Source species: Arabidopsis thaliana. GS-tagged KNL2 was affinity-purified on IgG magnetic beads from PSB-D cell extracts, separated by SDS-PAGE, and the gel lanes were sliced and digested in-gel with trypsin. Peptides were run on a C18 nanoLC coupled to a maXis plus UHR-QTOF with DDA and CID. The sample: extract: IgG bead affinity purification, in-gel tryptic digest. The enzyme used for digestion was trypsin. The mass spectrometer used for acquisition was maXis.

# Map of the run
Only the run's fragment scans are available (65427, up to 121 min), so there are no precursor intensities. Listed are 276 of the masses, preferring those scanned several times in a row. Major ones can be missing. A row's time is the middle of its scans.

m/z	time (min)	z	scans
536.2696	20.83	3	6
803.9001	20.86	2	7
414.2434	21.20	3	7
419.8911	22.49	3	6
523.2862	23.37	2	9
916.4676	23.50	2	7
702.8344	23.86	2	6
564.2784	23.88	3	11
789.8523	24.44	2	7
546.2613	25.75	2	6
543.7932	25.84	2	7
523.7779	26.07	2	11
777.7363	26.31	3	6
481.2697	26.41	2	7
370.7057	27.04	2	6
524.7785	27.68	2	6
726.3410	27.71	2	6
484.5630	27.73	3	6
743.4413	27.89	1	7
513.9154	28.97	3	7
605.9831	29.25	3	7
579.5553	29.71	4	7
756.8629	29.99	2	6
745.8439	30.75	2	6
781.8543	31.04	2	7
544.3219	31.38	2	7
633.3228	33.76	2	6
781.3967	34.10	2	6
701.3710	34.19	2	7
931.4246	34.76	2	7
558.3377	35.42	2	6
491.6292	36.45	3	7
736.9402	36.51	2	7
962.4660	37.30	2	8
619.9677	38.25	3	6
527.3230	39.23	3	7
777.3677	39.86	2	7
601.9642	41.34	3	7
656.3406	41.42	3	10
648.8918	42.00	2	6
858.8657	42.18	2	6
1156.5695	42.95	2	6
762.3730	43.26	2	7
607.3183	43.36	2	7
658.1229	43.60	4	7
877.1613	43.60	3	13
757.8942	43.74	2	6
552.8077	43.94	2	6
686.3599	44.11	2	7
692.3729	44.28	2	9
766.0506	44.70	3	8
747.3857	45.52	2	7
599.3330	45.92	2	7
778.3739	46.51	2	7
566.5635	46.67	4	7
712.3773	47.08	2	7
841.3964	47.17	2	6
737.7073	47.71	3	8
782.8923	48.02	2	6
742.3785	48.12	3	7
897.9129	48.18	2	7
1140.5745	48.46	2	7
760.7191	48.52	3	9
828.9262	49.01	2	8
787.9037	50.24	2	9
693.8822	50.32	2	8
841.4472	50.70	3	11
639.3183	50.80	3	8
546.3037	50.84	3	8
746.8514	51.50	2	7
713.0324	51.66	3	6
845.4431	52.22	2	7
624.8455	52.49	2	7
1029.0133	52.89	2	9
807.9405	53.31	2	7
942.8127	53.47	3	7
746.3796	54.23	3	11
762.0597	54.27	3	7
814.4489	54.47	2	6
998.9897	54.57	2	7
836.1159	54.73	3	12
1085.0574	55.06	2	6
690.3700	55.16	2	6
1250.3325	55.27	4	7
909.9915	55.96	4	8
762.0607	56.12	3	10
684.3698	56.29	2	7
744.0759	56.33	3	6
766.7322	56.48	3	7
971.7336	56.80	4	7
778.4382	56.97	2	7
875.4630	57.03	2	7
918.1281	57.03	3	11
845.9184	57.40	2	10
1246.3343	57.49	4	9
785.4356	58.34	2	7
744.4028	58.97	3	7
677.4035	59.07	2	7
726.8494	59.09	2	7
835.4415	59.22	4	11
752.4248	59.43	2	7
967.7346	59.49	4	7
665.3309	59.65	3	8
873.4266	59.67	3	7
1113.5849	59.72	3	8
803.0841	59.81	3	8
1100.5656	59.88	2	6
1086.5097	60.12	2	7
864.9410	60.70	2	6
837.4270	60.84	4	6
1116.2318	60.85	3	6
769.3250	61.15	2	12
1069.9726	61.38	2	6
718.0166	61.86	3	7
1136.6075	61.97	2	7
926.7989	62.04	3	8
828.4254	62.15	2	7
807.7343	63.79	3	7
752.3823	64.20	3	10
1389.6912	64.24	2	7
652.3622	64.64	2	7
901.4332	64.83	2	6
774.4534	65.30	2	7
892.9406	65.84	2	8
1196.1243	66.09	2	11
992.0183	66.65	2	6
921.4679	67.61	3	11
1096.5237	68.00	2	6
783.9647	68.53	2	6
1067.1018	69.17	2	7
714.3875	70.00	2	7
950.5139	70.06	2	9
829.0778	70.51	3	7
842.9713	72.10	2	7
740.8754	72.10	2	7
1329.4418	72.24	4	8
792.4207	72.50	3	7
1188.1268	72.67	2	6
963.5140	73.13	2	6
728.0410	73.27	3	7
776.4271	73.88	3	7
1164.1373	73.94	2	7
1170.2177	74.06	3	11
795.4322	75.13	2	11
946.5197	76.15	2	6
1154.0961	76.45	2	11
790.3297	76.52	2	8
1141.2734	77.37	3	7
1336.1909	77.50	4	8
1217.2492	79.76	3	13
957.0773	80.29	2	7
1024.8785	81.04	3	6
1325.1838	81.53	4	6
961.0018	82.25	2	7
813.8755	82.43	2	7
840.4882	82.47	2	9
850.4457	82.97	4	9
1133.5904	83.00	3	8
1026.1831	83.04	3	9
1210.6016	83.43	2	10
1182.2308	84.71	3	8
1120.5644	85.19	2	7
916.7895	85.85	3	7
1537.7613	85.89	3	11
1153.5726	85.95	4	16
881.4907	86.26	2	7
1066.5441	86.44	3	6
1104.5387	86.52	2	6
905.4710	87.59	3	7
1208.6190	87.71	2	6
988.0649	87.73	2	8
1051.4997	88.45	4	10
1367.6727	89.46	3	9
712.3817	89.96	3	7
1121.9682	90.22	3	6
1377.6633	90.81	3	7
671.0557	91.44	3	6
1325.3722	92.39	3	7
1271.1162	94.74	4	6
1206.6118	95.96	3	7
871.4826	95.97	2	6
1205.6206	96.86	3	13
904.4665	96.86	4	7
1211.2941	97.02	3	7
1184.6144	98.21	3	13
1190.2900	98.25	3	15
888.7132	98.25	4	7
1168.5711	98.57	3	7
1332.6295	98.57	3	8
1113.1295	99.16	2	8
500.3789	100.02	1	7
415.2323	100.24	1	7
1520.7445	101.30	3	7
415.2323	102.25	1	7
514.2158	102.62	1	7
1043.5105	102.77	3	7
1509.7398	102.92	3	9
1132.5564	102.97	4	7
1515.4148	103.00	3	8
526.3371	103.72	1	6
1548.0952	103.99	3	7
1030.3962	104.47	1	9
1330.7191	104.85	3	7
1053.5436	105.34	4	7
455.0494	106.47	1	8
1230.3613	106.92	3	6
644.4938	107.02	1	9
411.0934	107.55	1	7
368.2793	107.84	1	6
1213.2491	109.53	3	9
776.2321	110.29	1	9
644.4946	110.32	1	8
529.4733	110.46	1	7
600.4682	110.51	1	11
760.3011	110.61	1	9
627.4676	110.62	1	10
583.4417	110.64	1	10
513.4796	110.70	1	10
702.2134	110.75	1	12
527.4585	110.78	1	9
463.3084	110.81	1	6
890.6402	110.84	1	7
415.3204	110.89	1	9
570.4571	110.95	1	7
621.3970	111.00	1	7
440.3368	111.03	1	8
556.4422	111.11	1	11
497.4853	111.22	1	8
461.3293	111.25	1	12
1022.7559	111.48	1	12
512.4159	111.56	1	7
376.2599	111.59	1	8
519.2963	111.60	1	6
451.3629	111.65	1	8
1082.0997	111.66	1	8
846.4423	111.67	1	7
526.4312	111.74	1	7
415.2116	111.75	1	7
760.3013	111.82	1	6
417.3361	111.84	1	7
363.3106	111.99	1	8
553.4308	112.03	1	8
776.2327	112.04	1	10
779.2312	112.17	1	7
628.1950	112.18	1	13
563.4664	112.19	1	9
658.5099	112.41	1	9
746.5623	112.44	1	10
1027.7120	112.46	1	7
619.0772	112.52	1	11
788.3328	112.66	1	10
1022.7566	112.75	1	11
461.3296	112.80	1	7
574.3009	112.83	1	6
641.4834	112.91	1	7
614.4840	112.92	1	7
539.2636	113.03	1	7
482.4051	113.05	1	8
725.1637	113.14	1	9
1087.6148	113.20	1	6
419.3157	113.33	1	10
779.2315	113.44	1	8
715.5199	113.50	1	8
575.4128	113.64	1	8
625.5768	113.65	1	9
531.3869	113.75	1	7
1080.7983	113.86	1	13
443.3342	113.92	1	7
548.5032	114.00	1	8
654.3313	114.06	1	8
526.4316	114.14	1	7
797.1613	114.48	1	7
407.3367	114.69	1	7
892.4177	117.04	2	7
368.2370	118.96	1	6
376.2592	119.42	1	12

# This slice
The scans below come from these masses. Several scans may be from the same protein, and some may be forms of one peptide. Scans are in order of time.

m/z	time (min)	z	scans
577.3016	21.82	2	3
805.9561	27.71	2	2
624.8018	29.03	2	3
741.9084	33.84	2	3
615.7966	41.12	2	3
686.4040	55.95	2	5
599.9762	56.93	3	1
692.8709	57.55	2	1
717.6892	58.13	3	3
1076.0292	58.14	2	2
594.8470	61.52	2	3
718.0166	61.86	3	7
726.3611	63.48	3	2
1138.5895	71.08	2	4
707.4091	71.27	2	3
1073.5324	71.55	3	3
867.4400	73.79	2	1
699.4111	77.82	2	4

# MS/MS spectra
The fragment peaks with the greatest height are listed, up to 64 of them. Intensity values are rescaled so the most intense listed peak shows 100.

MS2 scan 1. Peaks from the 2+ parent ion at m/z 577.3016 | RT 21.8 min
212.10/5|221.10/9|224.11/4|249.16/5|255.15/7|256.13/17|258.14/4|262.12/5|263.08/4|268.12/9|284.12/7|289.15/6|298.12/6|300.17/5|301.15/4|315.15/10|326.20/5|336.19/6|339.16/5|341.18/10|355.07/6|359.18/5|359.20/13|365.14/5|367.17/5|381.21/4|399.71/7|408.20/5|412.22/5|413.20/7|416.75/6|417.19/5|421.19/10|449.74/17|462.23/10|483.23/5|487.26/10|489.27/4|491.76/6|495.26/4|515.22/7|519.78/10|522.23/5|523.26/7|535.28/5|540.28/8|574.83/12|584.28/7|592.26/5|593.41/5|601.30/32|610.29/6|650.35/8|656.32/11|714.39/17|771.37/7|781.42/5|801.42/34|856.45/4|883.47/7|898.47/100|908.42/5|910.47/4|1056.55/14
Candidates, best first:
1) PGTPSLNQSPR (0.99)
Explained peaks: y2-NH3 = 255.15, b3 = 256.13, y3 = 359.20, int(PSLN) = 412.22, y8 2+ = 449.74, y4 = 487.26, b6-H2O = 535.28, int(PSLNQ) = 540.28, y5-NH3 = 584.28, y6 = 714.39, y7 = 801.42, y8 = 898.47, y10 = 1056.55

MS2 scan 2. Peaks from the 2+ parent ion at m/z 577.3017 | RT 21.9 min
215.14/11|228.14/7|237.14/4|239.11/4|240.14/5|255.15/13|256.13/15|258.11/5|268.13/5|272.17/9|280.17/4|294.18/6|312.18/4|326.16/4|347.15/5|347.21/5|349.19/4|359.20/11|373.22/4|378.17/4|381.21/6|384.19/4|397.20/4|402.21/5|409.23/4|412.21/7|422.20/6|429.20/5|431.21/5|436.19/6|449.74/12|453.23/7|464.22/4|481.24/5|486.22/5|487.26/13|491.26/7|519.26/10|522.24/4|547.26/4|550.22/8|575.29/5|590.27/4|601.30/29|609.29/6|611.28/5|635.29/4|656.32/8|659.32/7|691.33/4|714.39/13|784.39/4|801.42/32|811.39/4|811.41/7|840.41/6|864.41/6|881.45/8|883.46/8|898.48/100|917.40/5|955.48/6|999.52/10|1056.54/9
The same precursor as scan 1 and at about the same time. Recurring here: that scan's b3, y3, y4, y6, y7, y8, y8 2+ and y10.
Candidates, best first:
1) PGTPSLNQSPR (0.99)
Explained peaks: a3 = 228.14, y2-NH3 = 255.15, b3 = 256.13, y2 = 272.17, y6-NH3 2+ = 349.19, y3 = 359.20, b5-H2O = 422.20, y8 2+ = 449.74, y4 = 487.26, y9-H2O 2+ = 491.26, y5 = 601.30, y6 = 714.39, y7-NH3 = 784.39, y7 = 801.42, y8-NH3 = 881.45, y8 = 898.48, y9 = 999.52, y10 = 1056.54

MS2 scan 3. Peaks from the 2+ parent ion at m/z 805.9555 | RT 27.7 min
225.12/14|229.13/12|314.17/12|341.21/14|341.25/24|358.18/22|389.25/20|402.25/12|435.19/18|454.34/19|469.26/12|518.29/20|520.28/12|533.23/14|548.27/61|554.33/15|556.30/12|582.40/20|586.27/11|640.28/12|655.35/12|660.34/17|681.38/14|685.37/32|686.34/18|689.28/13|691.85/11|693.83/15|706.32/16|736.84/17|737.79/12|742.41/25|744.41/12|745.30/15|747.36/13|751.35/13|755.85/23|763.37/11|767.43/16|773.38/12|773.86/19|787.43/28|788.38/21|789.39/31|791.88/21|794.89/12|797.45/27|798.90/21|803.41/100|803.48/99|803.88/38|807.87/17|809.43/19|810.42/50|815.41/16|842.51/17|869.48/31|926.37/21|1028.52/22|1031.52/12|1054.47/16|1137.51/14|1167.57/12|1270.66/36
Candidates, best first:
1) KLVLQC(+57.02)TLHETIR (0.98)
Explained peaks: b3 = 341.25, y3 = 389.25, b4 = 454.34, y4 = 518.29, b5 = 582.40, y5 = 655.35, y11 2+ = 685.37, precursor-NH3 2+ = 797.45, y7 = 869.48, y10 = 1270.66

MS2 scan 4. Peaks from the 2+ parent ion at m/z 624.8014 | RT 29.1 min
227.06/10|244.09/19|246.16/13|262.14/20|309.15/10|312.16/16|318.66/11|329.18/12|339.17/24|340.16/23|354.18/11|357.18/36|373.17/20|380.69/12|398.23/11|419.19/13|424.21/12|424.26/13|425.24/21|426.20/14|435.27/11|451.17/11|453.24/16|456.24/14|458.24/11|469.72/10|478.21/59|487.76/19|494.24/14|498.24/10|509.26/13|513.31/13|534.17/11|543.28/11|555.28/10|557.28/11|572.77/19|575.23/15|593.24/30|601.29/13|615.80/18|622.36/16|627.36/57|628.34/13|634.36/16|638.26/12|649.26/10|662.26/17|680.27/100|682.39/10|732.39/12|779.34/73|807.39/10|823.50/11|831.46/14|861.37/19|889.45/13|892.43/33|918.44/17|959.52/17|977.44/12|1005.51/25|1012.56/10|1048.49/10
Candidates, best first:
1) QDIIVSN(+0.98)SEDK (0.99)
Explained peaks: b2-NH3 = 227.06, b2 = 244.09, y2 = 262.14, a3 = 329.18, b3-H2O = 339.17, b3-NH3 = 340.16, b3 = 357.18, y3-H2O = 373.17, b4-NH3 = 453.24, y4 = 478.21, y5-H2O = 575.23, y5 = 593.24, precursor-H2O 2+ = 615.80, y6-H2O = 662.26, y6 = 680.27, y7 = 779.34, y8 = 892.43, y9 = 1005.51

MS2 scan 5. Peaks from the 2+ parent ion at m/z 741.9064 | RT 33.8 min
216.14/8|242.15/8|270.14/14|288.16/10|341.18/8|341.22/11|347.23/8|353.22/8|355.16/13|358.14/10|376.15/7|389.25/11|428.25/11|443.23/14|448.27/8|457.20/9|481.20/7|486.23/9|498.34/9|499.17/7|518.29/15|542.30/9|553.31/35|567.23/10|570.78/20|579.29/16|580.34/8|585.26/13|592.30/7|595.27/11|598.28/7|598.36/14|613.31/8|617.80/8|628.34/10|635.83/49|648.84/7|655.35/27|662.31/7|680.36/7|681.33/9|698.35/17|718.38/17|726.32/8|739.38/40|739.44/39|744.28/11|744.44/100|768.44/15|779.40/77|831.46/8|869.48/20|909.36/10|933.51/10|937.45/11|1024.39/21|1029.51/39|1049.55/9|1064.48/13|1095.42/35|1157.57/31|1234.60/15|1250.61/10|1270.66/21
Compared with scan 3, this peptide measures about 128.10 Da lighter. The peaks in common include scan 3's y3, y4, y5, y7 and y10.
Candidates, best first:
1) LVLQC(+57.02)TLHETIR (0.99)
Explained peaks: int(VLQ) = 341.22, y3 = 389.25, y4 = 518.29, y9-NH3 2+ = 570.78, y9 2+ = 579.29, y10 2+ = 635.83, y5 = 655.35, b6-NH3 = 698.35, y6 = 768.44, y7 = 869.48, y8 = 1029.51, y9 = 1157.57, y10 = 1270.66

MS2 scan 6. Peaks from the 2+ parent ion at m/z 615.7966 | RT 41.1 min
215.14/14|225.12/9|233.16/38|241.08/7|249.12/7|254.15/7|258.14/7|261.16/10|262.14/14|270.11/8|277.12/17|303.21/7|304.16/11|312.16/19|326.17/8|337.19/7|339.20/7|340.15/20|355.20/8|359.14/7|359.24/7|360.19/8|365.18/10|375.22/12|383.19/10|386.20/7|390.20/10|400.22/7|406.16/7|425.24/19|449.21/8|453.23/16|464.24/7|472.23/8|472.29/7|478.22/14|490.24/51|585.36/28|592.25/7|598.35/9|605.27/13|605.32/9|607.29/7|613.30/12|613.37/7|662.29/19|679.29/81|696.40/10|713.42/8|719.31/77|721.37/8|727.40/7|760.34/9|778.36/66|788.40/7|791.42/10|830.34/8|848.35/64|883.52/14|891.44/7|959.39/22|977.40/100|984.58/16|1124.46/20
Candidates, best first:
1) (-17.03)-QDIIVSNSEDK (0.99)
Explained peaks: y2 = 262.14, a3 = 312.16, b3 = 340.15, a4 = 425.24, b4 = 453.23, y4 = 478.22, y5 = 592.25, precursor-NH3 2+ = 607.29, y6 = 679.29, y7-H2O = 760.34, y7 = 778.36, y8 = 891.44

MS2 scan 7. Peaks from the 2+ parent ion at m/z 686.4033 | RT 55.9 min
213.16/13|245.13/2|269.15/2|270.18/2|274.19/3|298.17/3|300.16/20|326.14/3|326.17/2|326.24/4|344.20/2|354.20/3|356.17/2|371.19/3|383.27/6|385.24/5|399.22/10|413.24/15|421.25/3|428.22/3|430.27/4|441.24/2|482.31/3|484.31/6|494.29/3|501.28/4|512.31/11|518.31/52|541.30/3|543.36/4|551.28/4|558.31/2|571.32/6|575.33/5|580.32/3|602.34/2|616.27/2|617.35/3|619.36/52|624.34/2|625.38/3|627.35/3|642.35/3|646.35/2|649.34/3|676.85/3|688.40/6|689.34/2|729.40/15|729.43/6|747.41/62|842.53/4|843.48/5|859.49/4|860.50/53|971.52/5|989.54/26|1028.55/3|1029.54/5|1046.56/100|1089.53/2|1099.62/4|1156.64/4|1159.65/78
Candidates, best first:
1) LVLGELQTPFVR (0.99)
Explained peaks: b2 = 213.16, int(PF) = 245.13, int(VLG) = 270.18, y2 = 274.19, int(LGE) = 300.16, b3 = 326.24, int(PFV) = 344.20, int(ELQ) = 371.19, b4 = 383.27, int(VLGE) = 399.22, int(LGEL) = 413.24, y3 = 421.25, a5 = 484.31, b5-H2O = 494.29, y4-NH3 = 501.28, b5 = 512.31, y4 = 518.31, y10-H2O 2+ = 571.32, y10 2+ = 580.32, y5 = 619.36, y6-H2O = 729.40, y6 = 747.41, y7-NH3 = 843.48, y7 = 860.50, y8 = 989.54, y9-H2O = 1028.55, y9-NH3 = 1029.54, y9 = 1046.56, y10 = 1159.65

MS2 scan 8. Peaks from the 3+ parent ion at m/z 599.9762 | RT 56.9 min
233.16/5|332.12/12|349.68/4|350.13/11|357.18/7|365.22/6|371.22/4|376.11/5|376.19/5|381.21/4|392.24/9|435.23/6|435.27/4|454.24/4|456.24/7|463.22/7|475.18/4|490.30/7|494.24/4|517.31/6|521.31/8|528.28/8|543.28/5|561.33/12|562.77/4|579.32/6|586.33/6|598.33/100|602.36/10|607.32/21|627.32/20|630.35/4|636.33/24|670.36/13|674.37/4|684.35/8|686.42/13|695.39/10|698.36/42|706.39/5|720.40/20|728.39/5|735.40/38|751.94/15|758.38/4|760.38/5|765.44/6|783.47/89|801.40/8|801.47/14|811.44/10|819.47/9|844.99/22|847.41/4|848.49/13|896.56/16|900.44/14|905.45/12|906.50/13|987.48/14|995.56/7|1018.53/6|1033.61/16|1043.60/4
Candidates, best first: not identified

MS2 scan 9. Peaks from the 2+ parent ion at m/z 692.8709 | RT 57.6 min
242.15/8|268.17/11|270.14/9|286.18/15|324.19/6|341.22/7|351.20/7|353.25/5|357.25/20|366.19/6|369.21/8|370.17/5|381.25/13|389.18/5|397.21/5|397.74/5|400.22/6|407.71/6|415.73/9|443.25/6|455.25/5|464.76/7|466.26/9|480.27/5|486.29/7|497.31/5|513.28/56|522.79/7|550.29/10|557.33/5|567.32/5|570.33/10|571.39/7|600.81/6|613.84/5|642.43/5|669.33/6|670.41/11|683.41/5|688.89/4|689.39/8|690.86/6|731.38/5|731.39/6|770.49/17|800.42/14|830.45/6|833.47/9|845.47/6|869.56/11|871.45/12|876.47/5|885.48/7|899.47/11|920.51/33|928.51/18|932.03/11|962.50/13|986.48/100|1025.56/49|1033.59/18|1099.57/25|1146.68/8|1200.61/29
Candidates, best first:
1) AITIN(+0.98)ATEYIFK (0.99)
Explained peaks: b3-H2O = 268.17, b3 = 286.18, b4-H2O = 381.25, y9 2+ = 550.29, b6-H2O = 567.32, y4 = 570.33, y10 2+ = 600.81, y6 = 800.42, y7 = 871.45, y8 = 986.48, y9 = 1099.57, y10 = 1200.61

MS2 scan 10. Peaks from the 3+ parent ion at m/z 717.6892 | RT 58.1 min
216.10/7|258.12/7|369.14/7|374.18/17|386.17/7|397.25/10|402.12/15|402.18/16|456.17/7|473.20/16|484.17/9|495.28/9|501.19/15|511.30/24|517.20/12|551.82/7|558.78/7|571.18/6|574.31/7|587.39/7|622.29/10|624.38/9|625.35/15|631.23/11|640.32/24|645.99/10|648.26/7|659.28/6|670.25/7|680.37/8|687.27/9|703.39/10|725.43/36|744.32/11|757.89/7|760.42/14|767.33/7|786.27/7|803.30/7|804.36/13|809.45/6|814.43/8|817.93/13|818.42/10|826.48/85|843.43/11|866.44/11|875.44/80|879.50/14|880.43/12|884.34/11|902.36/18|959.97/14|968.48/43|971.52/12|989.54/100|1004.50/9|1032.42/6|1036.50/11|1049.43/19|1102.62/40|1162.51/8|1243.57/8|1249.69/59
Candidates, best first:
1) SGAWDDNGVFIYTTLNHIK (0.99)
Explained peaks: b3 = 216.10, int(AW) = 258.12, a4 = 374.18, int(DNGV) = 386.17, y3 = 397.25, int(DDNG) = 402.12, b4 = 402.18, y8 2+ = 495.28, y4 = 511.30, b5 = 517.20, y9 2+ = 551.82, y5 = 624.38, y10 2+ = 625.35, y16 3+ = 645.99, y12 2+ = 703.39, y6 = 725.43, y13 2+ = 760.42, b8-NH3 = 786.27, b8 = 803.30, y7-NH3 = 809.45, y14 2+ = 817.93, y7 = 826.48, y15-H2O 2+ = 866.44, y15 2+ = 875.44, b9 = 902.36, y16-NH3 2+ = 959.97, y16 2+ = 968.48, y8 = 989.54, b10-NH3 = 1032.42, b10 = 1049.43, y9 = 1102.62, b11 = 1162.51, y10 = 1249.69

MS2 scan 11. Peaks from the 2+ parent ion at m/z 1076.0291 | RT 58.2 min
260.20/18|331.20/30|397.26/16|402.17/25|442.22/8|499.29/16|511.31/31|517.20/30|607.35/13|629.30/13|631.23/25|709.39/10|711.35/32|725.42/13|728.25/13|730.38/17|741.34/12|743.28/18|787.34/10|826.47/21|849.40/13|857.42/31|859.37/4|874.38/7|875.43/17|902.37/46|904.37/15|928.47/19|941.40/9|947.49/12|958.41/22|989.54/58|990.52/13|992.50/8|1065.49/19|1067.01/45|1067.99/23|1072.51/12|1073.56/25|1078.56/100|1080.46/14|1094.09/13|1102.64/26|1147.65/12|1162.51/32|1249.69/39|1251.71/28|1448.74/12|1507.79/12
The same neutral mass as scan 10, in a different charge state and at about the same time. The peaks in common include scan 10's y3, y4, y6, y7, y8, y9, y10 and y15 2+.
Candidates, best first:
1) SGAWDDNGVFIYTTLNHIK (0.99)
Explained peaks: y2 = 260.20, y3 = 397.26, y4 = 511.31, b5 = 517.20, y5-NH3 = 607.35, y6 = 725.42, b7-H2O = 728.25, y7 = 826.47, y15 2+ = 875.43, b9 = 902.37, y8 = 989.54, precursor-H2O 2+ = 1067.01, y9 = 1102.64, b11 = 1162.51, y10 = 1249.69

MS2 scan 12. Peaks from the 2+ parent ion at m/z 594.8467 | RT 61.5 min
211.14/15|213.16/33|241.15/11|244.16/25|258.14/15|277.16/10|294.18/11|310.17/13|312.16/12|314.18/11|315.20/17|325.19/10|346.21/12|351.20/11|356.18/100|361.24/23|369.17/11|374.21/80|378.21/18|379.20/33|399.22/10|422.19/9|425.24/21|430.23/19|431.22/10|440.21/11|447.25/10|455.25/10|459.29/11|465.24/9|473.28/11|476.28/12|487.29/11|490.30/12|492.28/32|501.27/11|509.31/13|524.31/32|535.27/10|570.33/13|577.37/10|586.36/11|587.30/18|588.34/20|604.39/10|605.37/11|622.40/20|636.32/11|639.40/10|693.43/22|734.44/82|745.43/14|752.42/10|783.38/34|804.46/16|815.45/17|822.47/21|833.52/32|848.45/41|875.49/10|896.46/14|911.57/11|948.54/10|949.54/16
Candidates, best first:
1) (+26.02)-TLDVPIYITK (0.85)
Explained peaks: a2 = 213.16, b2 = 241.15, int(DVP) = 312.16, b3 = 356.18, y3 = 361.24, int(PIY) = 374.21, int(LDVP) = 425.24, b4 = 455.25, int(PIYI) = 487.29, y4 = 524.31, int(PIYIT) = 588.34, y6 = 734.44, y7 = 833.52, y8 = 948.54

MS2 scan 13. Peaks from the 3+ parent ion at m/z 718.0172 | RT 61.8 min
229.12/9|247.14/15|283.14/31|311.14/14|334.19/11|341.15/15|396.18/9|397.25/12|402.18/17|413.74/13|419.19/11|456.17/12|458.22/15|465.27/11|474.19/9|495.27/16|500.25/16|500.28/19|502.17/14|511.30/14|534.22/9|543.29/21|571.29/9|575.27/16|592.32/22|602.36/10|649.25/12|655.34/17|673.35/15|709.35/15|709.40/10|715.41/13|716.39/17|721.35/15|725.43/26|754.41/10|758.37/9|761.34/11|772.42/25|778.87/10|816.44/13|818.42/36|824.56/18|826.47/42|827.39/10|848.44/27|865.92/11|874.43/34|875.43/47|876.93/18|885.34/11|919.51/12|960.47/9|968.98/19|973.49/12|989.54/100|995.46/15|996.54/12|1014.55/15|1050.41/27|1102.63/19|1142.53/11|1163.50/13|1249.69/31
Relative to scan 10, the neutral mass is about 0.98 Da heavier. Shared peaks include that scan's y3, y4, y6, y7, y8, y8 2+, y9 and y10. Shifted by that mass, divided by the ion's charge: that scan's b10 to 1050.41, b11 to 1163.50, y14 2+ to 818.42, y16 2+ to 968.98.
Candidates, best first:
1) SGAWDDN(+0.98)GVFIYTTLNHIK (0.95)
Explained peaks: y3 = 397.25, b4 = 402.18, y7 2+ = 413.74, int(N(+0.98)GVF) = 419.19, y8 2+ = 495.27, y4 = 511.30, y6 = 725.43, y14 2+ = 818.42, y7 = 826.47, b9-H2O = 885.34, y16-NH3 2+ = 960.47, y16 2+ = 968.98, y8 = 989.54, b10 = 1050.41, y9 = 1102.63, b11 = 1163.50, y10 = 1249.69

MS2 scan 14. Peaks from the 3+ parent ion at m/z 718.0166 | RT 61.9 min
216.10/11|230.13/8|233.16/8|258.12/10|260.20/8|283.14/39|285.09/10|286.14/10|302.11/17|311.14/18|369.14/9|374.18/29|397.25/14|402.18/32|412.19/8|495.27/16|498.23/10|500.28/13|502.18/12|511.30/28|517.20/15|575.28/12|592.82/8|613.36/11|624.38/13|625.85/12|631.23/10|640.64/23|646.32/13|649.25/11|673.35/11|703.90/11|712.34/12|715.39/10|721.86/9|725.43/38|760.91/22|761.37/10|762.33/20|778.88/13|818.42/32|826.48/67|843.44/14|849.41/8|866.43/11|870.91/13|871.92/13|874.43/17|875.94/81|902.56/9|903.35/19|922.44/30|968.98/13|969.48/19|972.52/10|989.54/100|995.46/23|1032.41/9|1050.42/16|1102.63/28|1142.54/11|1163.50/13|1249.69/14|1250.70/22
Same precursor as scan 13 and at about the same time. The peaks in common include that scan's y6, y7, y8, y8 2+, y9, y10, y14 2+ and y16 2+.
Candidates, best first:
1) SGAWDDN(+0.98)GVFIYTTLNHIK (0.85)
Explained peaks: b3 = 216.10, int(AW-CO) = 230.13, int(AW) = 258.12, y2 = 260.20, int(WD) = 302.11, a4 = 374.18, y3 = 397.25, b4 = 402.18, y8 2+ = 495.27, y4 = 511.30, b5 = 517.20, y5 = 624.38, y16 3+ = 646.32, precursor-NH3 3+ = 712.34, y6 = 725.43, y13 2+ = 760.91, y14 2+ = 818.42, y7 = 826.48, y15 2+ = 875.94, b9 = 903.35, y16 2+ = 968.98, y16 2+ iso1 = 969.48, y8-NH3 = 972.52, y8 = 989.54, b10-H2O = 1032.41, b10 = 1050.42, y9 = 1102.63, b11 = 1163.50, y10 = 1249.69, y10 iso1 = 1250.70

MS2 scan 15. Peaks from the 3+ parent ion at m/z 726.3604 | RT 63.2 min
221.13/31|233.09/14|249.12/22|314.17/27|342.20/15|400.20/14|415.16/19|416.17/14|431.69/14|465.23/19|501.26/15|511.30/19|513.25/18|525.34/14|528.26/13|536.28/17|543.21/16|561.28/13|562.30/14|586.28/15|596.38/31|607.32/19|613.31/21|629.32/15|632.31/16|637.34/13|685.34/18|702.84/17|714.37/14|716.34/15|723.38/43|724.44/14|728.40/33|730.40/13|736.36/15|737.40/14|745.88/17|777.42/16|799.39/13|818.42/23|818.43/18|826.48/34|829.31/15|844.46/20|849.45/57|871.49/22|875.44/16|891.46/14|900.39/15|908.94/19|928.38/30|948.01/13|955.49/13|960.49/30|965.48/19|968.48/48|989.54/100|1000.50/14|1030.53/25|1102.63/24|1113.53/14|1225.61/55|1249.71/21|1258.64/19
Relative to scan 10, the neutral mass is about 26.01 Da heavier. The peaks in common include scan 10's y4, y7, y8, y9, y10, y15 2+ and y16 2+. Shifted by that mass: that scan's b5 to 543.21, b8 to 829.31, b9 to 928.38.
Candidates, best first:
1) (+26.02)-SGAWDDNGVFIYTTLNHIK (0.80)
Explained peaks: y4 = 511.30, b5 = 543.21, y7 = 826.48, b8 = 829.31, y15 2+ = 875.44, b9 = 928.38, y16 2+ = 968.48, y8 = 989.54, y9 = 1102.63, y10 = 1249.71

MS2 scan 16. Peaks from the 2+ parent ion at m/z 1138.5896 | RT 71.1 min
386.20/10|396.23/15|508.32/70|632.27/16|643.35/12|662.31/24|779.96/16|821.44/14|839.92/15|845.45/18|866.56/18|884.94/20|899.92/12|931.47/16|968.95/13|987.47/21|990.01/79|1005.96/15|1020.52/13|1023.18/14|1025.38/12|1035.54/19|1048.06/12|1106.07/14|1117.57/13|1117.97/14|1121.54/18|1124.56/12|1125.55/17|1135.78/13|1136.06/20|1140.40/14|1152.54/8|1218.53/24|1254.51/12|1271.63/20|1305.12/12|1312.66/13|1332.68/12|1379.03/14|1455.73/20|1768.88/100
Candidates, best first:
1) SPLPIPTDAIFYAGTGNLLC(+57.02)R (0.90)
Explained peaks: int(TGNL) = 386.20, b5 = 508.32, b8 = 821.44, y16 2+ = 884.94, y18 2+ = 990.01, y10 = 1124.56, y11 = 1271.63, y13 = 1455.73, y16 = 1768.88

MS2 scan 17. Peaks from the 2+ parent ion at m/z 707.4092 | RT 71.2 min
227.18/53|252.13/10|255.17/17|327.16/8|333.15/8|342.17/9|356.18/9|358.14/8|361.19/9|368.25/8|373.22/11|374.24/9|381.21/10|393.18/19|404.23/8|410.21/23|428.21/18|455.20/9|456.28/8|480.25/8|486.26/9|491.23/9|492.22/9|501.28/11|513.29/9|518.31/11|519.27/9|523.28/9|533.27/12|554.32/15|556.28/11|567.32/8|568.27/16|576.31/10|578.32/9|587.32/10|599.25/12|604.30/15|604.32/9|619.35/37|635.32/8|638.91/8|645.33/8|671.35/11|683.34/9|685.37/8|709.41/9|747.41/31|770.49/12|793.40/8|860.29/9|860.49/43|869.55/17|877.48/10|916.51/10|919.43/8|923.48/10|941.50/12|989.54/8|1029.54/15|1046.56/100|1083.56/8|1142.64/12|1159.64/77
Relative to scan 7, the neutral mass is about 42.01 Da heavier. Recurring here: scan 7's y4, y5, y6, y7, y8, y9 and y10. Moved by the same mass: that scan's b3 to 368.25, b5 to 554.32.
Candidates, best first:
1) (+42.01)-LVLGELQTPFVR (0.85)
Explained peaks: a2 = 227.18, int(QTP) = 327.16, b3 = 368.25, y3-NH3 = 404.23, int(GELQ) = 428.21, y8-H2O 2+ = 486.26, y4-NH3 = 501.28, y4 = 518.31, b5 = 554.32, y5 = 619.35, y6 = 747.41, y7 = 860.49, y8 = 989.54, y9-NH3 = 1029.54, y9 = 1046.56, y10 = 1159.64

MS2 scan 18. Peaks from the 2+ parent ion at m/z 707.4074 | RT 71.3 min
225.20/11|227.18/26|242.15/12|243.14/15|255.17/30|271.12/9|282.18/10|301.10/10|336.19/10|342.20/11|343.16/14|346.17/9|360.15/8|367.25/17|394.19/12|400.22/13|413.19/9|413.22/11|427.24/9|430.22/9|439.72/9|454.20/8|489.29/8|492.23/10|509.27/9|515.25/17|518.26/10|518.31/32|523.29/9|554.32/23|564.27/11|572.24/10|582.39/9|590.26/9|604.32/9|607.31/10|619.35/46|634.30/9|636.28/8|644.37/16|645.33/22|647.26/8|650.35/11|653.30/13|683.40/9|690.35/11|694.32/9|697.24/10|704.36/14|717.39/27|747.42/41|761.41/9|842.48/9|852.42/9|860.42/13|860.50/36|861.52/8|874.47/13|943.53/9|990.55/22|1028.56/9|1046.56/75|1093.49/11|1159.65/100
The same precursor as scan 17 and at about the same time. Recurring here: that scan's b5, y4, y5, y6, y7, y9 and y10.
Candidates, best first:
1) (+42.01)-LVLGELQTPFVR (0.80)
Explained peaks: a2 = 227.18, int(LQ) = 242.15, b2 = 255.17, int(TPF) = 346.17, y4 = 518.31, b5 = 554.32, y5 = 619.35, y6 = 747.42, y7-H2O = 842.48, y7 = 860.50, y9-H2O = 1028.56, y9 = 1046.56, y10 = 1159.65

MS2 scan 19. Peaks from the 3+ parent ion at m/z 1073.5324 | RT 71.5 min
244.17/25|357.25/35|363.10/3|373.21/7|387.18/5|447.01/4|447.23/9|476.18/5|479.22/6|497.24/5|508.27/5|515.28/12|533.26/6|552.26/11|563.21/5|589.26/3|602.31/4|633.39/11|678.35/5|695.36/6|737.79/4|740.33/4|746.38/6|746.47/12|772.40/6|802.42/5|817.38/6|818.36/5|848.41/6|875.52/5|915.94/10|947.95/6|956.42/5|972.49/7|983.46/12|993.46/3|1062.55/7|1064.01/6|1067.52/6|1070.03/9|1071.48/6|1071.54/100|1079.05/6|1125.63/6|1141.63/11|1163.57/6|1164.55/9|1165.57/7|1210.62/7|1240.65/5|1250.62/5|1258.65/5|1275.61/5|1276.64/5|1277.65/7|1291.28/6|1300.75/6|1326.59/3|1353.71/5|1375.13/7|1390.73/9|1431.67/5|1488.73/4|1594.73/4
Candidates, best first:
1) TLSYSPTENAVLIC(+57.02)SDLDGGSYELYIIPK (0.90)
Explained peaks: y2 = 244.17, y3 = 357.25, b4-H2O = 447.23, int(IC(+57.02)SD) = 476.18, b5 = 552.26, y5 = 633.39, y6 = 746.47, y7 = 875.52, b9 = 993.46, precursor-H2O 3+ = 1067.52, y9 = 1125.63, b11 = 1163.57, b12-H2O = 1258.65, b12 = 1276.64

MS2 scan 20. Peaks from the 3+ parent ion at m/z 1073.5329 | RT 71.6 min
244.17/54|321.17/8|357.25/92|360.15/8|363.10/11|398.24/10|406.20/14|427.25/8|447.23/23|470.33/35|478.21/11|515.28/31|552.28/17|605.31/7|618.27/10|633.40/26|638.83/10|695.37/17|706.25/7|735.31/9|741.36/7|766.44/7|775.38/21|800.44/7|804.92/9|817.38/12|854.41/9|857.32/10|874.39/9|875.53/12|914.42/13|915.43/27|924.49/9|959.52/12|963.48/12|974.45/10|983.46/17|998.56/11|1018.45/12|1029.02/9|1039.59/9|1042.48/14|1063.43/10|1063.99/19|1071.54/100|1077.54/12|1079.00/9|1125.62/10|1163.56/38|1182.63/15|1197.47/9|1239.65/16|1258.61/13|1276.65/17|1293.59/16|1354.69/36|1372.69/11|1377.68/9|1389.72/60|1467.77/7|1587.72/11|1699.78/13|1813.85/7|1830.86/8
Same precursor as scan 19 and at about the same time. Shared peaks include that scan's b11, b12, y2, y3, y5, y7 and y9.
Candidates, best first:
1) TLSYSPTENAVLIC(+57.02)SDLDGGSYELYIIPK (0.99)
Explained peaks: y2 = 244.17, y3 = 357.25, int(C(+57.02)SD) = 363.10, int(NAVL) = 398.24, int(YEL) = 406.20, b4-H2O = 447.23, y4 = 470.33, y5 = 633.40, y7 = 875.53, y16 2+ = 915.43, y9 = 1125.62, b11 = 1163.56, y10 = 1182.63, y11 = 1239.65, b12 = 1276.65, y12 = 1354.69, b13-NH3 = 1372.69, y25 2+ = 1377.68, b13 = 1389.72, y13 = 1467.77

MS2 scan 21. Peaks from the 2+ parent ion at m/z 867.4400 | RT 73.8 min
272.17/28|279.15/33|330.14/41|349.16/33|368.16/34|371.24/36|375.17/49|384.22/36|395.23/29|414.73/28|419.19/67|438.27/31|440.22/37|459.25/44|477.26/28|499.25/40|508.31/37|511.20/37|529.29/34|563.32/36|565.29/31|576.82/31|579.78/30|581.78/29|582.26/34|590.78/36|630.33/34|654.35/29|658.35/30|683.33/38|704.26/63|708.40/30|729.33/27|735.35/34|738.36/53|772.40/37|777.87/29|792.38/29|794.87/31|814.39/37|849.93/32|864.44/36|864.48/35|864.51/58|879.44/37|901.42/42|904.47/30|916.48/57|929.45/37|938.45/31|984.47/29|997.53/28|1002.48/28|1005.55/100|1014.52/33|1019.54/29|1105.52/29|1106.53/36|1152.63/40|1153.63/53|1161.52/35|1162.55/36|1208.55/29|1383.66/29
Compared with scan 16, this peptide measures about 542.30 Da lighter. The peaks in common include scan 16's b5. Shifted by that mass: that scan's y10 to 582.26 (y6 here), y11 to 729.33 (y7 here).
Candidates, best first:
1) SPLPIPTDAIFYAGTGN (0.85)
Explained peaks: y4-H2O = 330.14, b4 = 395.23, y5 = 419.19, b5 = 508.31, y6 = 582.26, y7 = 729.33, b10 = 1005.55, b11 = 1152.63, b11 iso1 = 1153.63, y12-H2O = 1208.55

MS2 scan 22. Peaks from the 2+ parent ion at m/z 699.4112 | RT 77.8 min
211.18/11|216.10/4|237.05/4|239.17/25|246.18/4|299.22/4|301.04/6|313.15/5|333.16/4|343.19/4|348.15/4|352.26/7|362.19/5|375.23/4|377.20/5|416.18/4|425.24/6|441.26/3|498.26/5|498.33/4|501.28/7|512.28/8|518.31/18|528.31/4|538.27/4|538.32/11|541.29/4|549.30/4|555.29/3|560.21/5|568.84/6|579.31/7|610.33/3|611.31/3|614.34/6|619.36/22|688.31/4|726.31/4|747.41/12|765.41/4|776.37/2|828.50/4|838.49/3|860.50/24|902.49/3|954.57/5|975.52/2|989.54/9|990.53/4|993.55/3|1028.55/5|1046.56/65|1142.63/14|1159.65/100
Compared with scan 7, this peptide measures about 26.02 Da heavier. Shared peaks include scan 7's y4, y5, y6, y7, y8, y9 and y10. Moved by the same mass: that scan's b2 to 239.17, b3 to 352.26, b5 to 538.32.
Candidates, best first:
1) (+26.02)-LVLGELQTPFVR (0.85)
Explained peaks: a2 = 211.18, b2 = 239.17, b3 = 352.26, y4-NH3 = 501.28, y4 = 518.31, b5 = 538.32, y5 = 619.36, y6 = 747.41, y7 = 860.50, y8 = 989.54, y9-H2O = 1028.55, y9 = 1046.56, y10-NH3 = 1142.63, y10 = 1159.65

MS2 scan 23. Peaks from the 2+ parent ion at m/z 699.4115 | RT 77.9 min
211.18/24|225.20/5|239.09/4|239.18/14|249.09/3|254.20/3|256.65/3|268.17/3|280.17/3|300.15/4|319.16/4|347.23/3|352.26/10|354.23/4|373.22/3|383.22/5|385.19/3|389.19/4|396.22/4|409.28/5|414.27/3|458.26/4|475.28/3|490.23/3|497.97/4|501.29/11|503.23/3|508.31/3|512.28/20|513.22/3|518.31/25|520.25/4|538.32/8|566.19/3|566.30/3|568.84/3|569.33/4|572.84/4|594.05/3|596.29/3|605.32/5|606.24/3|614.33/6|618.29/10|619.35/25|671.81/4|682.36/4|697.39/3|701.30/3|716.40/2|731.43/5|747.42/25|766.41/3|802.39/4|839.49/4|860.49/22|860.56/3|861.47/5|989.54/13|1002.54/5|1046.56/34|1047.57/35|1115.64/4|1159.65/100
Same precursor as scan 22 and at about the same time. Shared peaks include scan 22's b5, y4, y5, y6, y7, y8, y9 and y10.
Candidates, best first:
1) (+26.02)-LVLGELQTPFVR (0.85)
Explained peaks: a2 = 211.18, b2 = 239.18, int(LGE) = 300.15, b3 = 352.26, b4 = 409.28, y4-NH3 = 501.29, y4 = 518.31, b5 = 538.32, y5 = 619.35, y6 = 747.42, y7 = 860.49, y8 = 989.54, y9 = 1046.56, y9 iso1 = 1047.57, y10 = 1159.65

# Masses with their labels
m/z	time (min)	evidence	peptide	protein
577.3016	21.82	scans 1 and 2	PGTPSLNQSPR	At1g62020 (or a close relative)
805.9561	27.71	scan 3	KLVLQC(+57.02)TLHETIR	At1g62020 (or a close relative)
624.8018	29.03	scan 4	QDIIVSN(+0.98)SEDK	At1g62020 (or a close relative)
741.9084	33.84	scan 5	LVLQC(+57.02)TLHETIR	At1g62020 (or a close relative)
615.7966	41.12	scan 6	(-17.03)-QDIIVSNSEDK	At1g62020 (or a close relative)
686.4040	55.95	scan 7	LVLGELQTPFVR	At1g62020 (or a close relative)
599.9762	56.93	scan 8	unknown	-
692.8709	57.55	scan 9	AITIN(+0.98)ATEYIFK	At1g62020 (or a close relative)
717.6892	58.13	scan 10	SGAWDDNGVFIYTTLNHIK	At1g62020 (or a close relative)
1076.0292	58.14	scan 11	SGAWDDNGVFIYTTLNHIK	At1g62020 (or a close relative)
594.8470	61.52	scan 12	(+26.02)-TLDVPIYITK	At1g62020 (or a close relative)
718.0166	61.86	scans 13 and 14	SGAWDDN(+0.98)GVFIYTTLNHIK	At1g62020 (or a close relative)
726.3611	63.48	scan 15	(+26.02)-SGAWDDNGVFIYTTLNHIK (uncertain)	At1g62020 (or a close relative), if the peptide is right
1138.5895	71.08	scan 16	SPLPIPTDAIFYAGTGNLLC(+57.02)R	At1g62020
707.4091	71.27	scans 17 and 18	(+42.01)-LVLGELQTPFVR	At1g62020 (or a close relative)
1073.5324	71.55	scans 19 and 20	TLSYSPTENAVLIC(+57.02)SDLDGGSYELYIIPK	At1g62020 (or a close relative)
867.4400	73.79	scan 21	SPLPIPTDAIFYAGTGN	At1g62020
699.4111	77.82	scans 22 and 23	(+26.02)-LVLGELQTPFVR	At1g62020 (or a close relative)

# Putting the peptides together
- Scans 1, 2, 3, 4, 5, 6, 7, 9, 10, 11, 12, 13, 14, 16, 17, 19, 20, 21, 22 and 23: 11 peptides of Coatomer subunit alpha-1 (At1g62020, Q94A40). These scans cover residues 260-270, 359-398, 449-469, 483-494, 519-531, 534-552, 565-574 and 591-602 of its 1216 residues. 9 of the peptides could also come from a close relative. Scans 15 and 18 may belong here too.